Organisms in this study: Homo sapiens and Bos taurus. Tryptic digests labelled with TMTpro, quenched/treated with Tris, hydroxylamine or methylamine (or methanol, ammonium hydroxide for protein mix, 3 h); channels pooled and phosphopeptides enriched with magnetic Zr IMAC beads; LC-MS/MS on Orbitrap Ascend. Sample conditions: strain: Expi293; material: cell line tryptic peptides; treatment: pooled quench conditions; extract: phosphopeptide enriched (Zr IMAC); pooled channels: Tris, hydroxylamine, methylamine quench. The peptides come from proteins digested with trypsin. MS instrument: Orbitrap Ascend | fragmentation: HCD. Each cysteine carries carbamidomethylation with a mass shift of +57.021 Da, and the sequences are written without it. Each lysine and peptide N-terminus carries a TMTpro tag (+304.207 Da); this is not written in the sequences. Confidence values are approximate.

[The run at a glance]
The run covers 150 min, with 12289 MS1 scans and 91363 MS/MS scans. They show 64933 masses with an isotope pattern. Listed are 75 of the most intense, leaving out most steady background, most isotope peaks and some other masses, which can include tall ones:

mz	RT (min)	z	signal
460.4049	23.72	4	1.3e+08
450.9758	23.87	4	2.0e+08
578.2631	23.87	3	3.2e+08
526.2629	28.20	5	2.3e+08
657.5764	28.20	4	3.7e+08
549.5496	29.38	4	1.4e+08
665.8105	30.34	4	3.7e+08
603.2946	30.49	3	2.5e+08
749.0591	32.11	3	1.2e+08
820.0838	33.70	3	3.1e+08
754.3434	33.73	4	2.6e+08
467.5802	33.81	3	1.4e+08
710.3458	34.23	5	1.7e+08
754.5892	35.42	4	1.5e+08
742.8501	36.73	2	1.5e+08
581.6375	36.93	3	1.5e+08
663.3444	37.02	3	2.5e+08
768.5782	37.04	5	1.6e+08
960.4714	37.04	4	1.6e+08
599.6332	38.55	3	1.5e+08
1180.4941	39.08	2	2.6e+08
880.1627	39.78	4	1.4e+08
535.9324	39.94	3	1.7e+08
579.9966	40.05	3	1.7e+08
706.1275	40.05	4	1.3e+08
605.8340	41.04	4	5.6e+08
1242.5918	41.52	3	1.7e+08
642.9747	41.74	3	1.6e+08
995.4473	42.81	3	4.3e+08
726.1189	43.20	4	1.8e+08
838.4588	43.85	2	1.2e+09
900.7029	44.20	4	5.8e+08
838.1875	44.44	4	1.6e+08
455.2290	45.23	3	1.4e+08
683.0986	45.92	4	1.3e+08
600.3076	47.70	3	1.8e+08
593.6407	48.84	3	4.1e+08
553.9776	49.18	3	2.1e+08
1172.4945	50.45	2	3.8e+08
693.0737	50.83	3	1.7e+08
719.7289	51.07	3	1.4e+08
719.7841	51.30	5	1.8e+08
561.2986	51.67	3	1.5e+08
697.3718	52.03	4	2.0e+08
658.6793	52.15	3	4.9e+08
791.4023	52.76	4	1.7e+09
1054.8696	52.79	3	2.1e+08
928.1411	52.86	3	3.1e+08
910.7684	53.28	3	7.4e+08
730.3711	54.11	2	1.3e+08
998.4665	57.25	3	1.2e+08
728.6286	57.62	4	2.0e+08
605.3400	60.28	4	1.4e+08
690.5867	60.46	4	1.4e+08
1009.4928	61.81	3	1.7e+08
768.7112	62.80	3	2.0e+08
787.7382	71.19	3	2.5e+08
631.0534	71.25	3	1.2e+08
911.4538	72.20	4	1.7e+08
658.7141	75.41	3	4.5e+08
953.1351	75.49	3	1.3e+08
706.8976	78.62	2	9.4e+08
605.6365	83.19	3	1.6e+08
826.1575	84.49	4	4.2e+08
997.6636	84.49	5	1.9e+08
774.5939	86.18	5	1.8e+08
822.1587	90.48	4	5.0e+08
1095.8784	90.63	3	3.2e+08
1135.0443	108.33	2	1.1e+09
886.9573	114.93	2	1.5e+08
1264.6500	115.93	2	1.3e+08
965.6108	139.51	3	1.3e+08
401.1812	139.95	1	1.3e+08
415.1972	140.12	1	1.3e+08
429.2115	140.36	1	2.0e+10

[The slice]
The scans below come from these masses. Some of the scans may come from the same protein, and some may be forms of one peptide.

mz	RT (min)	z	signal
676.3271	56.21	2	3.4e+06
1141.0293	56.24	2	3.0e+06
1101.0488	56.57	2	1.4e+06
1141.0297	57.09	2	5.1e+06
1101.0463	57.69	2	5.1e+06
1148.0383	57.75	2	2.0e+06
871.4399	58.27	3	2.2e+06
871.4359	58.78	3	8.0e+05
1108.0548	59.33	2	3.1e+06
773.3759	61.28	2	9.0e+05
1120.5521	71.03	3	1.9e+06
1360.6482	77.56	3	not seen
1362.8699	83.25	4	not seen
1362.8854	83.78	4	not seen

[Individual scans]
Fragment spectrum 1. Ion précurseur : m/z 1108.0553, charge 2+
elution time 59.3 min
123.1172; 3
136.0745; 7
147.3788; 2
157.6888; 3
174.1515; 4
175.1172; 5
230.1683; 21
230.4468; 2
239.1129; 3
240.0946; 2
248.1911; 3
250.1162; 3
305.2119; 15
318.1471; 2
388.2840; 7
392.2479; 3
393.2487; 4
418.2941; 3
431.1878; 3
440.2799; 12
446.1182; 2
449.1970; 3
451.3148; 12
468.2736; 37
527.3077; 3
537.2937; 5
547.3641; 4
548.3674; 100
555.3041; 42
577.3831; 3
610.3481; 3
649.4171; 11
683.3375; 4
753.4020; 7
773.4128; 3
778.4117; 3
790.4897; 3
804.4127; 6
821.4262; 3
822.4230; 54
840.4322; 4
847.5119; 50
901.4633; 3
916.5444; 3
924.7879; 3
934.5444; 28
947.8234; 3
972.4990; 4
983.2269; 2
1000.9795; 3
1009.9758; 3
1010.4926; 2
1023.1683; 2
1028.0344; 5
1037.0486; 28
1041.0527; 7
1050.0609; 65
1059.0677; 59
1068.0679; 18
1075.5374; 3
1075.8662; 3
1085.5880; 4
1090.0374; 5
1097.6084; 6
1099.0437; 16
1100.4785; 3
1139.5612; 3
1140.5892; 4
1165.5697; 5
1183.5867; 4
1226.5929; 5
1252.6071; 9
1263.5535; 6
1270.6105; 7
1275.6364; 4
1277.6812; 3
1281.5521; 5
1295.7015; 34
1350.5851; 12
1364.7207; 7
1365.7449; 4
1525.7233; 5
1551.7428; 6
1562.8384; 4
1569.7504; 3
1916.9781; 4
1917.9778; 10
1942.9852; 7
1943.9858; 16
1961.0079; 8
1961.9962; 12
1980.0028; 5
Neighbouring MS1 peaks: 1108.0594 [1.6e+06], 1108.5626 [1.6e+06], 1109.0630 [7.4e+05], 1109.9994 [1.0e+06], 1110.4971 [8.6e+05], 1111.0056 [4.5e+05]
Interpreted peaks: 451.3148 y1+ +K; 548.3674 y2+ +P; 649.4171 y3+ +T; 847.5119 y5+ +PT; 934.5444 y6+ +S; 1097.6084 y7+ +Y; 1295.7015 y9+ +PT; 468.2736 b1+ +Y; 555.3041 b2+ +S; 753.4020 b4+ +PT; 1281.5521 b8+; 1364.7207 y10-H3PO4+; 537.2937 b2-H2O+; 822.4230 b5-H3PO4+; 1100.4785 b7-H2O+; 1183.5867 b8-H3PO4+; 1263.5535 b8-H2O+; 1270.6105 b9-H3PO4+; 1350.5851 b9-H2O+; 1569.7504 b12-H3PO4+; 440.2799 a1+; 527.3077 a2+; 1059.0677 precursor-H3PO4++; 1099.0437 precursor-H2O++; 449.1970 int PTYS; 136.0745 Y immonium; 305.2119 cleaved tag
Proposed sequence: YSPTS(ph)PTYSPTTPK, probability 99%
Protein: DNA-directed RNA polymerase II subunit RPB1 (POLR2A, P24928)

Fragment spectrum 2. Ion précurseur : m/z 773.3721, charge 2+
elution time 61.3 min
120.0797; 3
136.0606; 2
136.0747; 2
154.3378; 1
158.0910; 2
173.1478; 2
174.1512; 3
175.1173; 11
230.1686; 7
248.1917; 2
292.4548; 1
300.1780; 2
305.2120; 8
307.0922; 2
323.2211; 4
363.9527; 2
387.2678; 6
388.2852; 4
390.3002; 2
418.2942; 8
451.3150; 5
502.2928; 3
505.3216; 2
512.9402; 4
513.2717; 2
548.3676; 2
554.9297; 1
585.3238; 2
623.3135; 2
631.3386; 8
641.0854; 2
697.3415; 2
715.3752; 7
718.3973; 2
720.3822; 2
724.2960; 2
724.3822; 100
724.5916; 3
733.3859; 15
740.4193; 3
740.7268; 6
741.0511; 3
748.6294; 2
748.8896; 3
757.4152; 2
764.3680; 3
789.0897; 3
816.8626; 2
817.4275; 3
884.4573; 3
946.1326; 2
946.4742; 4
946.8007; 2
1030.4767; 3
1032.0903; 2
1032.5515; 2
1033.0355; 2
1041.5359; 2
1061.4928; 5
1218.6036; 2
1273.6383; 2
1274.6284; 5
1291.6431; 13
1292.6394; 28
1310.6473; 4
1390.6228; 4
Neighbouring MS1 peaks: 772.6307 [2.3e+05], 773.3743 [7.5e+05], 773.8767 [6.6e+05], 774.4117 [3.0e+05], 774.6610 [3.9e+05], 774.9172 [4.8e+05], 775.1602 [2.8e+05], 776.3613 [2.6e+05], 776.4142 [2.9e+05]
Interpreted peaks: 175.1173 y1+ +R; 387.2678 y3+ +VI; 502.2928 y4+ +D; 631.3386 y5+ +E; 418.2942 b1+ +L; 505.3216 b2+ +S; 158.0910 y1-NH3+; 1030.4767 y9-H3PO4+; 817.4275 b5-H3PO4+; 946.4742 b6-H3PO4+; 1061.4928 b7-H3PO4+; 1273.6383 b9-H3PO4+; 390.3002 a1+; 724.3822 precursor-H3PO4++; 764.3680 precursor-H2O++; 305.2120 cleaved tag
Proposed sequence: LSQS(ph)DEDVIR, probability 98%
Protein: WD repeat-containing protein 26 (WDR26, Q9H7D7)

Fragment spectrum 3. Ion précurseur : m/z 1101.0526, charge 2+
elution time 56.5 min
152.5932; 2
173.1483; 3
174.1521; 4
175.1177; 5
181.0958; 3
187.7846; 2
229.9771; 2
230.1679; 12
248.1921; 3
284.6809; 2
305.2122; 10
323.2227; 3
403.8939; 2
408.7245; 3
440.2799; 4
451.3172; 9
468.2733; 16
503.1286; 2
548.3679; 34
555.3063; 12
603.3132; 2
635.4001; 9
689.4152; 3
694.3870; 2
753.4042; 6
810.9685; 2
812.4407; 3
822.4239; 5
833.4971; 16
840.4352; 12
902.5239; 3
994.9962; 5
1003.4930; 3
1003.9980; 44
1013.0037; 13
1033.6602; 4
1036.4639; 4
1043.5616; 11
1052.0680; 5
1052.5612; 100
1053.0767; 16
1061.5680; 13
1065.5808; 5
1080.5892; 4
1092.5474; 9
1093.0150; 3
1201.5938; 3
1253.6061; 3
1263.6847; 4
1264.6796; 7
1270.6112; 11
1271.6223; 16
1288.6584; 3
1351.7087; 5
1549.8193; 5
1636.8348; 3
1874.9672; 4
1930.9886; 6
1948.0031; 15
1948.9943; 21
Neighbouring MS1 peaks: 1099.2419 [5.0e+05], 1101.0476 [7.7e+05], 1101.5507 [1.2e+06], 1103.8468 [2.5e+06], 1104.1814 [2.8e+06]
Interpreted peaks: 451.3172 y1+ +K; 548.3679 y2+ +P; 635.4001 y3+ +S; 833.4971 y5+ +PT; 468.2733 b1+ +Y; 555.3063 b2+ +S; 753.4042 b4+ +PT; 840.4352 b5+ +S; 1201.5938 b8+ +PTY; 902.5239 y6-H3PO4+; 1065.5808 y7-H3PO4+; 1263.6847 y9-H3PO4+; 822.4239 b5-H2O+; 1270.6112 b9-H3PO4+; 440.2799 a1+; 812.4407 a5+; 305.2122 cleaved tag; 1271.6223 b9-H3PO4+ iso1
Proposed sequence: YSPTSPTYS(ph)PTSPK, probability 99%
Protein: DNA-directed RNA polymerase II subunit RPB1 (POLR2A, P24928)

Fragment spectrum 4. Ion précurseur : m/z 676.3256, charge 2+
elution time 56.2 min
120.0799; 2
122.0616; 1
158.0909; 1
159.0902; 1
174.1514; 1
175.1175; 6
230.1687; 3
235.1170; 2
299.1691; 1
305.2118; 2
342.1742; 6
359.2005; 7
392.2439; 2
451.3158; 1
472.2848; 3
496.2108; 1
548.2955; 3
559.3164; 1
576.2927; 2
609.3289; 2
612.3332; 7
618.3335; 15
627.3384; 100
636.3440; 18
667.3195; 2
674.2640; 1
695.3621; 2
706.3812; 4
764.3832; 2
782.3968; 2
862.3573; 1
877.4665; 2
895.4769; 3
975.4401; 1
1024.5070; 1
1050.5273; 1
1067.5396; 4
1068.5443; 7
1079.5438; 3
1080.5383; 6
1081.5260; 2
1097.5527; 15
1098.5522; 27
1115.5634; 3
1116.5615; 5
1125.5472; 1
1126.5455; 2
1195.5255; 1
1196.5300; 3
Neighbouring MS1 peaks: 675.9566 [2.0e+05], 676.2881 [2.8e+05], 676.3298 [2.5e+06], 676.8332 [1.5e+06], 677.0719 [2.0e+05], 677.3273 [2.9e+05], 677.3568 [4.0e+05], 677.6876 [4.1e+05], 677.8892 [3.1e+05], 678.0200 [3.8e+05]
Interpreted peaks: 175.1175 y1+ +R; 359.2005 y3+ +PS; 472.2848 y4+ +L; 559.3164 y5+ +S; 706.3812 y6+ +F; 392.2439 b1+ +S; 158.0909 y1-NH3+; 342.1742 y3-NH3+; 548.2955 b3-H3PO4+; 695.3621 b4-H3PO4+; 782.3968 b5-H3PO4+; 862.3573 b5-H2O+; 895.4769 b6-H3PO4+; 975.4401 b6-H2O+; 627.3384 precursor-H3PO4++; 667.3195 precursor-H2O++; 120.0799 F immonium; 305.2118 cleaved tag
Proposed sequence: SSS(ph)FSLPSR, probability 50%; or SS(ph)SFSLPSR, probability 45%
Protein: Protein FAM53B (FAM53B, Q14153)

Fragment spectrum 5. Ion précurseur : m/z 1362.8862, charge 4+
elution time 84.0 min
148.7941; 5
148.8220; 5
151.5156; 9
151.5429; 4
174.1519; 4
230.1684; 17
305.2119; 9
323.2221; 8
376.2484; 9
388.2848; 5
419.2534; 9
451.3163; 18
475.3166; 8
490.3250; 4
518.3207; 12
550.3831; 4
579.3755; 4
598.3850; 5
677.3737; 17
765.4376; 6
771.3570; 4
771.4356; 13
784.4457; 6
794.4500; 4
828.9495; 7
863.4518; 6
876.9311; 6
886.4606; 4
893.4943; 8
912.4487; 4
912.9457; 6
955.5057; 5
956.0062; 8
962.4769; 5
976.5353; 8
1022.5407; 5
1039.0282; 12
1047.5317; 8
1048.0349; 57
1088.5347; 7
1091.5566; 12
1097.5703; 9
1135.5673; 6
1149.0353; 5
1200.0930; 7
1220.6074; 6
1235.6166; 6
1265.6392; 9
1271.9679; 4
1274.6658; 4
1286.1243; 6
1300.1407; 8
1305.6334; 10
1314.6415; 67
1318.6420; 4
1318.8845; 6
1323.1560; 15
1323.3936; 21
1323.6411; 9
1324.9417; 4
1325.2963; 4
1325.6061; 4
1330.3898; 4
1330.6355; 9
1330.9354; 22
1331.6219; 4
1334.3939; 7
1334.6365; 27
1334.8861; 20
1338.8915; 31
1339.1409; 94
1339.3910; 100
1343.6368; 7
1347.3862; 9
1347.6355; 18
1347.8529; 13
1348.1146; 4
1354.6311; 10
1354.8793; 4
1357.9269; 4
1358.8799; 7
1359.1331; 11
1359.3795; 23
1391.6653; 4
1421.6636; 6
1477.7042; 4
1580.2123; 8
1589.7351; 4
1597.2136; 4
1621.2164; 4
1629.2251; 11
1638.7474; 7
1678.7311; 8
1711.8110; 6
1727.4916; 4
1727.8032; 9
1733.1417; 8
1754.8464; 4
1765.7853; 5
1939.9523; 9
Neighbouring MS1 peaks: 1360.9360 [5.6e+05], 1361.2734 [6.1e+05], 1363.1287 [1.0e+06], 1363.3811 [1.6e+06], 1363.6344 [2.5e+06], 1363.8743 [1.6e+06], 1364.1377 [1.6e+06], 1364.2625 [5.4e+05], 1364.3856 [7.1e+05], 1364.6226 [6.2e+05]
Interpreted peaks: 451.3163 y1+ +K; 579.3755 y2+ +Q; 765.4376 y4+ +GE; 893.4943 y6+ +GA; 1022.5407 y7+ +E; 376.2484 b1+ +A; 475.3166 b2+ +V; 677.3737 b4+ +SD; 863.4518 b5+ +W; 976.5353 b6+ +I; 1091.5566 b7+ +D; 1220.6074 b8+ +E; 1477.7042 b10+ +QE; 955.5057 b11++ +K; 305.2119 cleaved tag; 956.0062 b11++ iso1
Proposed sequence: AVSDWIDEQEKGSS(ph)DHAES(ph)ENVDVPAEDEGKEGAGEQK, probability 30%; or AVSDWIDEQEKGS(ph)S(ph)DHAESENVDVPAEDEGKEGAGEQK, probability 30%; or AVSDWIDEQEKGS(ph)SDHAES(ph)ENVDVPAEDEGKEGAGEQK, probability 30%
Protein: Interleukin enhancer binding factor 3 (ILF3, F1MMA0, Bos taurus)

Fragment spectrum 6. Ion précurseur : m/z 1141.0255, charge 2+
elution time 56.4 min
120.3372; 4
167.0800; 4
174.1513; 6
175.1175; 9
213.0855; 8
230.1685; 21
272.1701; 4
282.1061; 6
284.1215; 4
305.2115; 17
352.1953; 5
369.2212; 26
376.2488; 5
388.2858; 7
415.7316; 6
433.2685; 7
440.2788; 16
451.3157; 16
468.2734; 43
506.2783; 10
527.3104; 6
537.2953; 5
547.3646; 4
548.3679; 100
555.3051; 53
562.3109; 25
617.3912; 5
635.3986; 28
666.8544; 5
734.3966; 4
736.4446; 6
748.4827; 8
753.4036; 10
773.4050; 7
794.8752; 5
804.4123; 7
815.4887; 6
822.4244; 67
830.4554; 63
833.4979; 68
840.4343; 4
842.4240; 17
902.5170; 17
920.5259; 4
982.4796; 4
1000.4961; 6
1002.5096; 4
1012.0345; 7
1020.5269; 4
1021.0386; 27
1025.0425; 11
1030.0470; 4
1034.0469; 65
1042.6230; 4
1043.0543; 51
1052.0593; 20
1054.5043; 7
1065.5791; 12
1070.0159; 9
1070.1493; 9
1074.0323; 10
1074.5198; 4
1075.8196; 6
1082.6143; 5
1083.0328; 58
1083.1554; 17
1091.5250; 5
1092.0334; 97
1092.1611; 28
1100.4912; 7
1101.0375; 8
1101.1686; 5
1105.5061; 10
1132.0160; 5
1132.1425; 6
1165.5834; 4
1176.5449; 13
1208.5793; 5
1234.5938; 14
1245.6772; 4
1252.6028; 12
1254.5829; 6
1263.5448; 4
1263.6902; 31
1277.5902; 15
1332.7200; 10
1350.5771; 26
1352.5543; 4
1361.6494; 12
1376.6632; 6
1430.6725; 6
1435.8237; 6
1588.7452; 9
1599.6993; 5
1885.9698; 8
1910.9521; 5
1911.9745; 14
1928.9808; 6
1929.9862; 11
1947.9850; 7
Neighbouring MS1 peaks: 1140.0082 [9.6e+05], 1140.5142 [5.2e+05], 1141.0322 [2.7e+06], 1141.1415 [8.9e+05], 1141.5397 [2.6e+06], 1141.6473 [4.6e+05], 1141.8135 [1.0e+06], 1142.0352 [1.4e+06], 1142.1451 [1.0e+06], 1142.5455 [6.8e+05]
Compared with scan 3, the neutral mass is about 79.95 Da heavier. Shared peaks include scan 3's b1+, b2+, b4+, y1+, y2+, y3+ and y5+.
Interpreted peaks: 451.3157 y1+ +K; 548.3679 y2+ +P; 635.3986 y3+ +S; 736.4446 y4+ +T; 833.4979 y5+ +P; 1000.4961 y6+ +S(ph); 1361.6494 y9+ +PTY; 468.2734 b1+ +Y; 555.3051 b2+ +S; 753.4036 b4+ +PT; 617.3912 y3-H2O+; 815.4887 y5-H2O+; 902.5170 y6-H3PO4+; 982.4796 y6-H2O+; 1065.5791 y7-H3PO4+; 1263.6902 y9-H3PO4+; 1430.6725 y10-H3PO4+; 537.2953 b2-H2O+; 822.4244 b5-H3PO4+; 1020.5269 b7-H3PO4+; 1100.4912 b7-H2O+; 1263.5448 b8-H2O+; 1350.5771 b9-H3PO4+; 440.2788 a1+; 527.3104 a2+; 1092.0334 precursor-H3PO4++; 1132.0160 precursor-H2O++; 305.2115 cleaved tag
Proposed sequence: YSPTS(ph)PTYS(ph)PTSPK, probability 99%
Protein: DNA-directed RNA polymerase II subunit RPB1 (POLR2A, P24928)

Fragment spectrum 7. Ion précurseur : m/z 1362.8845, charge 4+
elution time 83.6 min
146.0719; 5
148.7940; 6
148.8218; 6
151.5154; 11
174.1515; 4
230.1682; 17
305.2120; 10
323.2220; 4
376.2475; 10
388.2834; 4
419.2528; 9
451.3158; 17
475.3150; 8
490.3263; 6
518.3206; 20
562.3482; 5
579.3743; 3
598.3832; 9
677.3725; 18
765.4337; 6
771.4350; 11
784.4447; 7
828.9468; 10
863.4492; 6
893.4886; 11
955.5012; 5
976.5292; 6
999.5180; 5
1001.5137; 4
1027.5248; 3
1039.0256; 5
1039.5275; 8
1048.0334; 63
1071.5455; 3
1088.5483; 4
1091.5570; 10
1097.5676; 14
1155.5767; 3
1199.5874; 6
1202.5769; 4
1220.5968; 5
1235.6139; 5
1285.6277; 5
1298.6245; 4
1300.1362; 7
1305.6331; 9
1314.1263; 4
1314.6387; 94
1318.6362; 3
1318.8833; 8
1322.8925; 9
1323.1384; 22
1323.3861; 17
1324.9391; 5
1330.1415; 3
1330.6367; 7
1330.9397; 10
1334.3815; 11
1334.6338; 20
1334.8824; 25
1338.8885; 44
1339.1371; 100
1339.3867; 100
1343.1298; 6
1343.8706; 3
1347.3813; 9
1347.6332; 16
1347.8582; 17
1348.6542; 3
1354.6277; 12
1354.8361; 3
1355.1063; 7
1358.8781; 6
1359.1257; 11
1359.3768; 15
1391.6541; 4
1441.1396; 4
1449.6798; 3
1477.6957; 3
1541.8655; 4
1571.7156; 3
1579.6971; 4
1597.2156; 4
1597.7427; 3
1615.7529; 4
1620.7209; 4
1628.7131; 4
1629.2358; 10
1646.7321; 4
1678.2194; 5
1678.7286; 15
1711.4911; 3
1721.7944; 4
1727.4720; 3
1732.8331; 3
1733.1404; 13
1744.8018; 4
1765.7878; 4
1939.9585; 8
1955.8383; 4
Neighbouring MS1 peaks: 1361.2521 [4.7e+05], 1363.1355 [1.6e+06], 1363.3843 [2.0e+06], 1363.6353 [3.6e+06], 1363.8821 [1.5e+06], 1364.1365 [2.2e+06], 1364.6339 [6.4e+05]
Interpreted peaks: 451.3158 y1+ +K; 579.3743 y2+ +Q; 765.4337 y4+ +GE; 893.4886 y6+ +GA; 376.2475 b1+ +A; 475.3150 b2+ +V; 562.3482 b3+ +S; 677.3725 b4+ +D; 863.4492 b5+ +W; 976.5292 b6+ +I; 1091.5570 b7+ +D; 1220.5968 b8+ +E; 1348.6542 b9+ +Q; 1477.6957 b10+ +E; 955.5012 b11++ +K; 1027.5248 b13++ +GS; 1330.6367 b9-H2O+; 305.2120 cleaved tag
Proposed sequence: AVSDWIDEQEKGSS(ph)DHAES(ph)ENVDVPAEDEGKEGAGEQK, probability 55%; or AVSDWIDEQEKGS(ph)S(ph)DHAESENVDVPAEDEGKEGAGEQK, probability 15%; or AVSDWIDEQEKGS(ph)SDHAES(ph)ENVDVPAEDEGKEGAGEQK, probability 15%
Protein: Interleukin enhancer binding factor 3 (ILF3, F1MMA0, Bos taurus)

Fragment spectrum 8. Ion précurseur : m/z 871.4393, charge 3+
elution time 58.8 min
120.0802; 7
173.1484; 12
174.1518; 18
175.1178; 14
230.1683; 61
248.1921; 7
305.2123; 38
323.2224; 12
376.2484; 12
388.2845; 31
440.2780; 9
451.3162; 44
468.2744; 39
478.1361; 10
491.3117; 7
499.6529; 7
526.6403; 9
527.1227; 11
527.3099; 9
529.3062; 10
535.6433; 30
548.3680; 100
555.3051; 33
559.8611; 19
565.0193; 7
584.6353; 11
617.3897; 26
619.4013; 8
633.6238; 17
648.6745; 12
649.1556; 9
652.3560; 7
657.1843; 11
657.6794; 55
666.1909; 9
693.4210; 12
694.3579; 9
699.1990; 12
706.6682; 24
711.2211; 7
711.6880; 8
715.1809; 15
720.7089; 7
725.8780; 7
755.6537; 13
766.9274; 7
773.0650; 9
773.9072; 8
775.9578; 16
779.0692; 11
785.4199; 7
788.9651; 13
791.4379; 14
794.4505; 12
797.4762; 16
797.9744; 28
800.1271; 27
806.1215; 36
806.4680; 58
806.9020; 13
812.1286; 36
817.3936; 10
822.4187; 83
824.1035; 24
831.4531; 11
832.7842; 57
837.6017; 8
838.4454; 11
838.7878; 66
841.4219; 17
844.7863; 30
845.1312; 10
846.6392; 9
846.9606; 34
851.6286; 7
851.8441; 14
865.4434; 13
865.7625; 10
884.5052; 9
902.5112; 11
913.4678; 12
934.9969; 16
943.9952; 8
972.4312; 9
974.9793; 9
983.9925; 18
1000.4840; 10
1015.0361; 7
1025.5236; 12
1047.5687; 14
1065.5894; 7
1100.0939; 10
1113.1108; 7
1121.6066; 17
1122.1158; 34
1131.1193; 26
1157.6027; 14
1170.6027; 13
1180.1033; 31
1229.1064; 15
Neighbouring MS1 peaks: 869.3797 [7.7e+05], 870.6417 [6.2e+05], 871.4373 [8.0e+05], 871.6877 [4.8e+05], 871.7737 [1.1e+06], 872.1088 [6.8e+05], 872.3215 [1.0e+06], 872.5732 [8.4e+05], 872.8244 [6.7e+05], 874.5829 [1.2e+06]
Interpreted peaks: 451.3162 y1+ +K; 548.3680 y2+ +P; 913.4678 y5+ +PTS(ph); 846.9606 y9++; 468.2744 b1+ +Y; 555.3051 b2+ +S; 652.3560 b3+ +P; 806.9020 b8++; 617.3897 y3-H3PO4+; 902.5112 y6-H3PO4+; 1065.5894 y7-H3PO4+; 797.9744 y9-H3PO4++; 838.4454 y9-NH3++; 822.4187 b5-H3PO4+; 841.4219 b9-H2O++; 983.9925 b12-H3PO4++; 440.2780 a1+; 527.3099 a2+; 838.7878 precursor-H3PO4+++; 865.4434 precursor-H2O+++; 865.7625 precursor-NH3+++; 693.4210 int PKY; 305.2123 cleaved tag
Proposed sequence: YSPTS(ph)PKYSPTS(ph)PK, probability 80%; or YSPTS(ph)PKYS(ph)PTSPK, probability 10%
Protein: DNA-directed RNA polymerase II subunit RPB1 (POLR2A, P24928)

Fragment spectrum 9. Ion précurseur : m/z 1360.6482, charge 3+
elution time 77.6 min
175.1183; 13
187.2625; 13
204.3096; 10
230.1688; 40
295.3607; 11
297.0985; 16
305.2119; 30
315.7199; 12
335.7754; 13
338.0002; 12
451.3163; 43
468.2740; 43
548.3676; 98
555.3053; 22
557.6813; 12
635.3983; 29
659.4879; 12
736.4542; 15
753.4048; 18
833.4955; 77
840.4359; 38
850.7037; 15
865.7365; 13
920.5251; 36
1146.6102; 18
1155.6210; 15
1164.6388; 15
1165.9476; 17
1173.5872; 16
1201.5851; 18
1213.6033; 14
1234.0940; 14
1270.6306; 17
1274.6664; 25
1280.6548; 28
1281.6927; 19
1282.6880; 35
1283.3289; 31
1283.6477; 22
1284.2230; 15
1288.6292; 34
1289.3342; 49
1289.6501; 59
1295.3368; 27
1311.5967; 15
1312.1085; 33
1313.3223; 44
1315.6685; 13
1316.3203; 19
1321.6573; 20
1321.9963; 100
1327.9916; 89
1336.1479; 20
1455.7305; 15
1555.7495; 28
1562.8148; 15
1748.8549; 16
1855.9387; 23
Interpreted peaks: 451.3163 y1+ +K; 548.3676 y2+ +P; 635.3983 y3+ +S; 736.4542 y4+ +T; 833.4955 y5+ +P; 920.5251 y6+ +S; 1281.6927 y9+ +PTY; 468.2740 b1+ +Y; 555.3053 b2+ +S; 753.4048 b4+ +PT; 840.4359 b5+ +S; 1201.5851 b8+ +PTY; 1288.6292 b9+ +S; 1164.6388 y16-H3PO4++; 1555.7495 b12-H3PO4+; 305.2119 cleaved tag; 1282.6880 y9+ iso1
Proposed sequence: YSPTSPTYSPTS(ph)PKYS(ph)PTSPTYSPTSPK at M+1, probability 70%; or YSPTSPTYSPTSPKYS(ph)PTS(ph)PTYSPTSPK at M+1, probability 10%; or YSPTSPTYSPT(ph)SPKYSPTS(ph)PTYSPTSPK at M+1, probability 5%
Protein: DNA-directed RNA polymerase II subunit RPB1 (POLR2A, P24928)

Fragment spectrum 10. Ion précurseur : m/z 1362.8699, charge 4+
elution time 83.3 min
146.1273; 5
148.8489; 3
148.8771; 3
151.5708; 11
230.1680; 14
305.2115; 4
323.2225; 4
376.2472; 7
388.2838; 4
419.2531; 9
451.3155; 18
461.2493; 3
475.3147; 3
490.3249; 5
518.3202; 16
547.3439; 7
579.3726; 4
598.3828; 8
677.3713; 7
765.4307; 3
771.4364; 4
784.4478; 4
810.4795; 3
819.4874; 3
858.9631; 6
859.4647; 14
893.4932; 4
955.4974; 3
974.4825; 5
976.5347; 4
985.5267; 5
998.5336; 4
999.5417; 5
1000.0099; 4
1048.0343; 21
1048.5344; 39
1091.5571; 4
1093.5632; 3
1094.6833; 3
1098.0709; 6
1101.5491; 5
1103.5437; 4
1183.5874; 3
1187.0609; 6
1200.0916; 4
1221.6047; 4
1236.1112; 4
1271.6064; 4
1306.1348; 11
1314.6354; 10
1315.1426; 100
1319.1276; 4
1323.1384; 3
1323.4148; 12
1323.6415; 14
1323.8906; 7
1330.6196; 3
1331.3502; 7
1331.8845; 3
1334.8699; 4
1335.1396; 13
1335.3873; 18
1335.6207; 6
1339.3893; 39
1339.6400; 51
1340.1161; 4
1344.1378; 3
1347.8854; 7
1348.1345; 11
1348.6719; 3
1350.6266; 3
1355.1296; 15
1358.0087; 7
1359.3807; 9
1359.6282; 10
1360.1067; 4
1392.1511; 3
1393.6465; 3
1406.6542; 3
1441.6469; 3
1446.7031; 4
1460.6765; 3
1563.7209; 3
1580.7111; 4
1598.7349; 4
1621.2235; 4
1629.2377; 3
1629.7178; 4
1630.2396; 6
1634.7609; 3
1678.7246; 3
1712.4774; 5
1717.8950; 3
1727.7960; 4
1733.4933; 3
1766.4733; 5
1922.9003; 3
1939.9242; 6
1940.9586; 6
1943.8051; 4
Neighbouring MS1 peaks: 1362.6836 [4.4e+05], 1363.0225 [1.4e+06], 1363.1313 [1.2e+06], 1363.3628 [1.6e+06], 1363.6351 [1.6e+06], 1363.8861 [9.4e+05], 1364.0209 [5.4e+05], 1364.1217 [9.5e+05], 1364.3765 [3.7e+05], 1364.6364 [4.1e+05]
Interpreted peaks: 451.3155 y1+ +K; 579.3726 y2+ +Q; 765.4307 y4+ +GE; 893.4932 y6+ +GA; 1629.7178 y35+++; 376.2472 b1+ +A; 475.3147 b2+ +V; 677.3713 b4+ +SD; 976.5347 b6+ +WI; 1091.5571 b7+ +D; 955.4974 b11++; 1460.6765 b10-NH3+; 305.2115 cleaved tag
Proposed sequence: AVSDWIDEQEKGSS(ph)DHAES(ph)ENVDVPAEDEGKEGAGEQK, probability 30%; or AVSDWIDEQEKGS(ph)S(ph)DHAESENVDVPAEDEGKEGAGEQK, probability 30%; or AVSDWIDEQEKGS(ph)SDHAES(ph)ENVDVPAEDEGKEGAGEQK, probability 30%
Protein: Interleukin enhancer binding factor 3 (ILF3, F1MMA0, Bos taurus)

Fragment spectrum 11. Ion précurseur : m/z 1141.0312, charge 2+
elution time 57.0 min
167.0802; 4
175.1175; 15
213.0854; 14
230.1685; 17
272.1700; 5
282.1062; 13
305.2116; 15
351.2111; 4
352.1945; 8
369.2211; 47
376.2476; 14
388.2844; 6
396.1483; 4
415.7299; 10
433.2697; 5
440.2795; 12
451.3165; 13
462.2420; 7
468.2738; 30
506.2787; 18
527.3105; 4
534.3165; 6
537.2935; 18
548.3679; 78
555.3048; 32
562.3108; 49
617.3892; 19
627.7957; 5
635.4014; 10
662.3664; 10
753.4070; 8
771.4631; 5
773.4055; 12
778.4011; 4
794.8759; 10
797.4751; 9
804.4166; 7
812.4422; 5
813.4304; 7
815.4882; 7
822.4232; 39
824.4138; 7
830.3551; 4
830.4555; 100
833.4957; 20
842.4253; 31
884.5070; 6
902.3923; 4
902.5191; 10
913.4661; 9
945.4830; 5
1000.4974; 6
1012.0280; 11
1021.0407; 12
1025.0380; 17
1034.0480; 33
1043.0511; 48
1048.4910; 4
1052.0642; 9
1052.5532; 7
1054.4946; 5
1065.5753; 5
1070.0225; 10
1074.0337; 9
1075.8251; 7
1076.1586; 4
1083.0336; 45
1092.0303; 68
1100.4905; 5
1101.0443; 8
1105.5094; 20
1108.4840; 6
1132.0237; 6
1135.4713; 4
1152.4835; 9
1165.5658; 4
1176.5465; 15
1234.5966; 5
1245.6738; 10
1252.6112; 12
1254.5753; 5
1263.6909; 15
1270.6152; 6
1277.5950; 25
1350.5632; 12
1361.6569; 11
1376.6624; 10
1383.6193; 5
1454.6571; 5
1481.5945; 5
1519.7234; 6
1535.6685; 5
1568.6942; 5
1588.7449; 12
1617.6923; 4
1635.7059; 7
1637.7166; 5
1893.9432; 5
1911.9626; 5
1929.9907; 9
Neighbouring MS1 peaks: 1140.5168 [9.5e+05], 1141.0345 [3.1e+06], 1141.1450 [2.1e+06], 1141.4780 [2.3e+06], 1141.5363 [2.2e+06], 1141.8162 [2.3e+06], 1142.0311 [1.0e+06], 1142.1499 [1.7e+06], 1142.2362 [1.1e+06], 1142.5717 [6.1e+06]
Interpreted peaks: 451.3165 y1+ +K; 548.3679 y2+ +P; 913.4661 y5+ +PTS(ph); 1000.4974 y6+ +S; 1361.6569 y9+ +PTY; 468.2738 b1+ +Y; 555.3048 b2+ +S; 753.4070 b4+ +PT; 617.3892 y3-H3PO4+; 815.4882 y5-H3PO4+; 902.5191 y6-H3PO4+; 1065.5753 y7-H3PO4+; 1263.6909 y9-H3PO4+; 537.2935 b2-H2O+; 822.4232 b5-H3PO4+; 902.3923 b5-H2O+; 1100.4905 b7-H2O+; 1270.6152 b9-H3PO4+; 1635.7059 b12-H3PO4+; 440.2795 a1+; 527.3105 a2+; 1132.0237 precursor-H2O++; 305.2116 cleaved tag
Proposed sequence: YSPTS(ph)PTYSPTS(ph)PK, probability 45%; or YSPTS(ph)PTYS(ph)PTSPK, probability 40%; or YSPTS(ph)PTYSPT(ph)SPK, probability 15%
Protein: DNA-directed RNA polymerase II subunit RPB1 (POLR2A, P24928)

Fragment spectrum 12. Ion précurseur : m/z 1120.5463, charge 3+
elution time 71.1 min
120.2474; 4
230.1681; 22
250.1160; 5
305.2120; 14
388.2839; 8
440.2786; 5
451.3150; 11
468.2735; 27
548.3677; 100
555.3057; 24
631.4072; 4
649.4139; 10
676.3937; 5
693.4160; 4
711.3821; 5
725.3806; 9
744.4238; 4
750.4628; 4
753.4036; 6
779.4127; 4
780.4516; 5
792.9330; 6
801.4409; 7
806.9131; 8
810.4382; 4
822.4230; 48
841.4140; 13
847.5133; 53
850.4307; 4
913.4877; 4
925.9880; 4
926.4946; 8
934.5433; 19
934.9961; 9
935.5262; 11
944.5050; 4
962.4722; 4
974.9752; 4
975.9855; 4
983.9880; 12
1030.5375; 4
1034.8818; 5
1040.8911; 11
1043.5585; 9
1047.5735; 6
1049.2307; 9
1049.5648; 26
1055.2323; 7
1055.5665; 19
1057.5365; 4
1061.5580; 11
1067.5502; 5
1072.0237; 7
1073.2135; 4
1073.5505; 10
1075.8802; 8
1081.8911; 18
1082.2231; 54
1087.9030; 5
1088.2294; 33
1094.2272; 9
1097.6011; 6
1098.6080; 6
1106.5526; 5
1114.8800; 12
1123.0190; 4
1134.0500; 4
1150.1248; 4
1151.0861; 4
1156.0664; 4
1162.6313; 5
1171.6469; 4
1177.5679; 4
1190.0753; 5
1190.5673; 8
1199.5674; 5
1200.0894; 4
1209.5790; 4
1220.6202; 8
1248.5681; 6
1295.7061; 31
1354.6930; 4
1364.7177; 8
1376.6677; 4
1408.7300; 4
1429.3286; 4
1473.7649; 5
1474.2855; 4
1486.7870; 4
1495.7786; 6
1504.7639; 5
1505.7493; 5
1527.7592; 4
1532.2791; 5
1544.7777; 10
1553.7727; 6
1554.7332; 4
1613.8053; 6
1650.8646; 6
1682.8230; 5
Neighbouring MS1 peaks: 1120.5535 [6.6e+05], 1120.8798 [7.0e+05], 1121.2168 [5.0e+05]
Against scan 1, this peptide measures about 1144.52 Da heavier. The peaks in common include that scan's b4+, y1+, y2+, y3+, y5+, y6+, y7+ and y9+.
Interpreted peaks: 451.3150 y1+ +K; 548.3677 y2+ +P; 649.4139 y3+ +T; 750.4628 y4+ +T; 847.5133 y5+ +P; 934.5433 y6+ +S; 1097.6011 y7+ +Y; 1295.7061 y9+ +PT; 1220.6202 y16++; 468.2735 b1+ +Y; 555.3057 b2+ +S; 753.4036 b4+ +PT; 725.3806 b7++ +S(ph)PK; 806.9131 b8++ +Y; 850.4307 b9++ +S; 631.4072 y3-H2O+; 1364.7177 y10-H3PO4+; 1171.6469 y16-H3PO4++; 822.4230 b5-H3PO4+; 676.3937 b7-H3PO4++; 1682.8230 b9-NH3+; 801.4409 b9-H3PO4++; 841.4140 b9-H2O++; 983.9880 b12-H3PO4++; 1123.0190 b14-H2O++; 1248.5681 b16-NH3++; 440.2786 a1+; 1087.9030 precursor-H3PO4+++; 1114.8800 precursor-NH3+++; 693.4160 int PKY; 780.4516 int PKYS; 305.2120 cleaved tag; 1098.6080 y7+ iso1
Proposed sequence: YSPTS(ph)PKYSPTS(ph)PTYSPTTPK, probability 85%; or YSPTS(ph)PKYS(ph)PTSPTYSPTTPK, probability 10%
Protein: DNA-directed RNA polymerase II subunit RPB1 (POLR2A, P24928)

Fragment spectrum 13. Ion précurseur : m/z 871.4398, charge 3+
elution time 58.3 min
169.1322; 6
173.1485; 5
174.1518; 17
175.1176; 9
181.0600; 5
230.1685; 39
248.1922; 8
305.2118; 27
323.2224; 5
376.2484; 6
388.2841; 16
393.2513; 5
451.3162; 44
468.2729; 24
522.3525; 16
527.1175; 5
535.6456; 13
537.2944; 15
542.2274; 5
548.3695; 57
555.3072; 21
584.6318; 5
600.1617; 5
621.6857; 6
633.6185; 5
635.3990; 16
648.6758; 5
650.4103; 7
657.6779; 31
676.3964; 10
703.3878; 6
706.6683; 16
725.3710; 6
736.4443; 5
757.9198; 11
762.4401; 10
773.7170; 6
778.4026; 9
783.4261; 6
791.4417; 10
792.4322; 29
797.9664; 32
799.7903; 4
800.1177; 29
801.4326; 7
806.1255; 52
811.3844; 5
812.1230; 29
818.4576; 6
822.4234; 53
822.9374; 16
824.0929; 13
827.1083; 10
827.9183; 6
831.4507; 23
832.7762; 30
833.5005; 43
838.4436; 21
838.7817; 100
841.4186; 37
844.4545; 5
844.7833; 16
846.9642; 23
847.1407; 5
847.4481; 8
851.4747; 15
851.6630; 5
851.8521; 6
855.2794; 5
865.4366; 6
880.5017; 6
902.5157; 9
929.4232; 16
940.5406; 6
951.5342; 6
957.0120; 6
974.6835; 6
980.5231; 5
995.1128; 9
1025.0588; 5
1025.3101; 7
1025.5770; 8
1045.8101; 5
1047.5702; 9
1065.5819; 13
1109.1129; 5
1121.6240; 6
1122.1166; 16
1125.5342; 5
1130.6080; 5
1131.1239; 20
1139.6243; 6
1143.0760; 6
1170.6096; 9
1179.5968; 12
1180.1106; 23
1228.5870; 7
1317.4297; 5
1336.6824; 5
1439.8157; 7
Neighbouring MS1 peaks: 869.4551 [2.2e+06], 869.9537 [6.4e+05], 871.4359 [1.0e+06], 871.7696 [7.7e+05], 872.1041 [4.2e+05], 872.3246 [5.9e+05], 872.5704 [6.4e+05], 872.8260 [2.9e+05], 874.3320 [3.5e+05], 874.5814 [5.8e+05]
Interpreted peaks: 451.3162 y1+ +K; 548.3695 y2+ +P; 635.3990 y3+ +S; 736.4443 y4+ +T; 833.5005 y5+ +P; 846.9642 y9++; 468.2729 b1+ +Y; 555.3072 b2+ +S; 725.3710 b7++; 902.5157 y6-H3PO4+; 1065.5819 y7-H3PO4+; 797.9664 y9-H3PO4++; 838.4436 y9-NH3++; 980.5231 y12-H3PO4++; 537.2944 b2-H2O+; 822.4234 b5-H3PO4+; 676.3964 b7-H3PO4++; 757.9198 b8-H3PO4++; 841.4186 b9-H3PO4++; 838.7817 precursor-H3PO4+++; 865.4366 precursor-H2O+++; 305.2118 cleaved tag
Proposed sequence: YSPTS(ph)PKYS(ph)PTSPK, probability 90%
Protein: DNA-directed RNA polymerase II subunit RPB1 (POLR2A, P24928)

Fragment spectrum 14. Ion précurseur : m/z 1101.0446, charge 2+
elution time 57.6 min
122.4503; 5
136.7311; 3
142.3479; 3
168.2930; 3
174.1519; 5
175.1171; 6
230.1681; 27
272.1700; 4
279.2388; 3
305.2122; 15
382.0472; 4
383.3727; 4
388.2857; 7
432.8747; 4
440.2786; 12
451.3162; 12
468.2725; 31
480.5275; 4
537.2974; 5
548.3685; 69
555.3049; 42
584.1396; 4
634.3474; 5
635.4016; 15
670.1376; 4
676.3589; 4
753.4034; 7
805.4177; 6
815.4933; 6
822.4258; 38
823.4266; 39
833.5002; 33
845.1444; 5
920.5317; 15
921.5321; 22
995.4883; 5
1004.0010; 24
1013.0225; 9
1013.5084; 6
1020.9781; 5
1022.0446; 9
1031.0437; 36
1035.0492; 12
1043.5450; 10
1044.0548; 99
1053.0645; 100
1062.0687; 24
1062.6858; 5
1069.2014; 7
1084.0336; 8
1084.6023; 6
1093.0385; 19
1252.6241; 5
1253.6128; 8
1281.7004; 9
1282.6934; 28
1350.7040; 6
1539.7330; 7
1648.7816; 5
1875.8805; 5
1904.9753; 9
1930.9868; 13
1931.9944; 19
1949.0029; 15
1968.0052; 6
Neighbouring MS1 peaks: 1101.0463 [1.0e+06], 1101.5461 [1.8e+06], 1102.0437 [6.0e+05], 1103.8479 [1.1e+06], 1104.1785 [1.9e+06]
The same precursor as scan 3. A modification may sit on another residue here, which would move the fragments between the two sites. Shared peaks include scan 3's b1+, b2+, b4+, y1+, y2+, y3+ and y5+.
Interpreted peaks: 451.3162 y1+ +K; 548.3685 y2+ +P; 635.4016 y3+ +S; 833.5002 y5+ +PT; 920.5317 y6+ +S; 1281.7004 y9+ +PTY; 468.2725 b1+ +Y; 555.3049 b2+ +S; 753.4034 b4+ +PT; 815.4933 y5-H2O+; 1350.7040 y10-H3PO4+; 537.2974 b2-H2O+; 634.3474 b3-H2O+; 822.4258 b5-H3PO4+; 440.2786 a1+; 305.2122 cleaved tag; 823.4266 b5-H3PO4+ iso1
Proposed sequence: YSPTS(ph)PTYSPTSPK, probability 99%
Protein: DNA-directed RNA polymerase II subunit RPB1 (POLR2A, P24928)

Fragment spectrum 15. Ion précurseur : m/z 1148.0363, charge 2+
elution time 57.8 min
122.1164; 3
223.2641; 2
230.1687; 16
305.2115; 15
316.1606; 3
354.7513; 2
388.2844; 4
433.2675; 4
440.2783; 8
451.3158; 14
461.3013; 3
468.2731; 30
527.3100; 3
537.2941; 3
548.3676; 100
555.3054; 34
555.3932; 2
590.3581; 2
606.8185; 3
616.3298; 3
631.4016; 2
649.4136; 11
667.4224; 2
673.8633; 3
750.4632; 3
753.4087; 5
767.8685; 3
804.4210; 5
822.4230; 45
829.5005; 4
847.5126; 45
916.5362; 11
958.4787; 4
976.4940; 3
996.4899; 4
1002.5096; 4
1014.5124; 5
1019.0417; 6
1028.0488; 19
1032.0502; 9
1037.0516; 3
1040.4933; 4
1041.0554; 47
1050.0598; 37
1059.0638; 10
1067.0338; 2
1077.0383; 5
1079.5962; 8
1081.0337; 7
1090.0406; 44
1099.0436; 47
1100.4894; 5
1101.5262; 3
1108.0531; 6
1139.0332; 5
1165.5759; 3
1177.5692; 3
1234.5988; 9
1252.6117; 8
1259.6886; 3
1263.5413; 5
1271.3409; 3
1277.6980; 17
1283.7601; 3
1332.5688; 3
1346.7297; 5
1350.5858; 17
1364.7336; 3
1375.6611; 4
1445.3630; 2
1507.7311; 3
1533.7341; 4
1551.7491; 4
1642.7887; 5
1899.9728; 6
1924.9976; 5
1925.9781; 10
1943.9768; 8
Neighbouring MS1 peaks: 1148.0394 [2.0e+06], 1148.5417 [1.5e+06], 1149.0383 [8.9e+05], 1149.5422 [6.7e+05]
Relative to scan 1, this peptide measures about 79.96 Da heavier. Shared peaks include scan 1's b1+, b2+, b4+, y1+, y2+, y3+ and y5+. Moved by the same mass: scan 1's y6+ to 1014.5124, y7+ to 1177.5692, y9+ to 1375.6611.
Interpreted peaks: 451.3158 y1+ +K; 548.3676 y2+ +P; 649.4136 y3+ +T; 750.4632 y4+ +T; 847.5126 y5+ +P; 1014.5124 y6+ +S(ph); 1177.5692 y7+ +Y; 1375.6611 y9+ +PT; 468.2731 b1+ +Y; 555.3054 b2+ +S; 753.4087 b4+ +PT; 631.4016 y3-H2O+; 829.5005 y5-H2O+; 916.5362 y6-H3PO4+; 996.4899 y6-H2O+; 1079.5962 y7-H3PO4+; 1277.6980 y9-H3PO4+; 1642.7887 y12-H3PO4+; 537.2941 b2-H2O+; 822.4230 b5-H3PO4+; 1100.4894 b7-H2O+; 1263.5413 b8-H2O+; 1350.5858 b9-H3PO4+; 440.2783 a1+; 527.3100 a2+; 1099.0436 precursor-H3PO4++; 1139.0332 precursor-H2O++; 305.2115 cleaved tag
Proposed sequence: YSPTS(ph)PTYS(ph)PTTPK, probability 95%
Protein: DNA-directed RNA polymerase II subunit RPB1 (POLR2A, P24928)

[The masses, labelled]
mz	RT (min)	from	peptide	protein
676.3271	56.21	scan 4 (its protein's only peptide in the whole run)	SSS(ph)FSLPSR (site uncertain)	FAM53B (rests on one peptide)
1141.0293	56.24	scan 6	YSPTS(ph)PTYS(ph)PTSPK	POLR2A
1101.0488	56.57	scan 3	YSPTSPTYS(ph)PTSPK	POLR2A
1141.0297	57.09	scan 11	YSPTS(ph)PTYSPTS(ph)PK (site uncertain)	POLR2A
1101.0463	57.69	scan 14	YSPTS(ph)PTYSPTSPK	POLR2A
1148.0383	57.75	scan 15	YSPTS(ph)PTYS(ph)PTTPK	POLR2A
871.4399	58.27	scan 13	YSPTS(ph)PKYS(ph)PTSPK	POLR2A
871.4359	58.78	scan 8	YSPTS(ph)PKYSPTS(ph)PK (site uncertain)	POLR2A
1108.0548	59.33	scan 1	YSPTS(ph)PTYSPTTPK	POLR2A
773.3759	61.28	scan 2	LSQS(ph)DEDVIR	WDR26
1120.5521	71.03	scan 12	YSPTS(ph)PKYSPTS(ph)PTYSPTTPK (site uncertain)	POLR2A
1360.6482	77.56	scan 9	YSPTSPTYSPTS(ph)PKYS(ph)PTSPTYSPTSPK at M+1 (site uncertain)	POLR2A
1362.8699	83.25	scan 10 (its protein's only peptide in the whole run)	AVSDWIDEQEKGSS(ph)DHAES(ph)ENVDVPAEDEGKEGAGEQK (site uncertain)	ILF3 (rests on one peptide)
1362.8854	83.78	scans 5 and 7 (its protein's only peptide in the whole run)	AVSDWIDEQEKGSS(ph)DHAES(ph)ENVDVPAEDEGKEGAGEQK (site uncertain)	ILF3 (rests on one peptide)

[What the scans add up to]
- Scans 1, 3, 6, 8, 9, 11, 12, 13, 14 and 15: 5 peptides of DNA-directed RNA polymerase II subunit RPB1 (POLR2A, P24928). These scans cover residues 1860-1887 and 1909-1936 of its 1970 residues.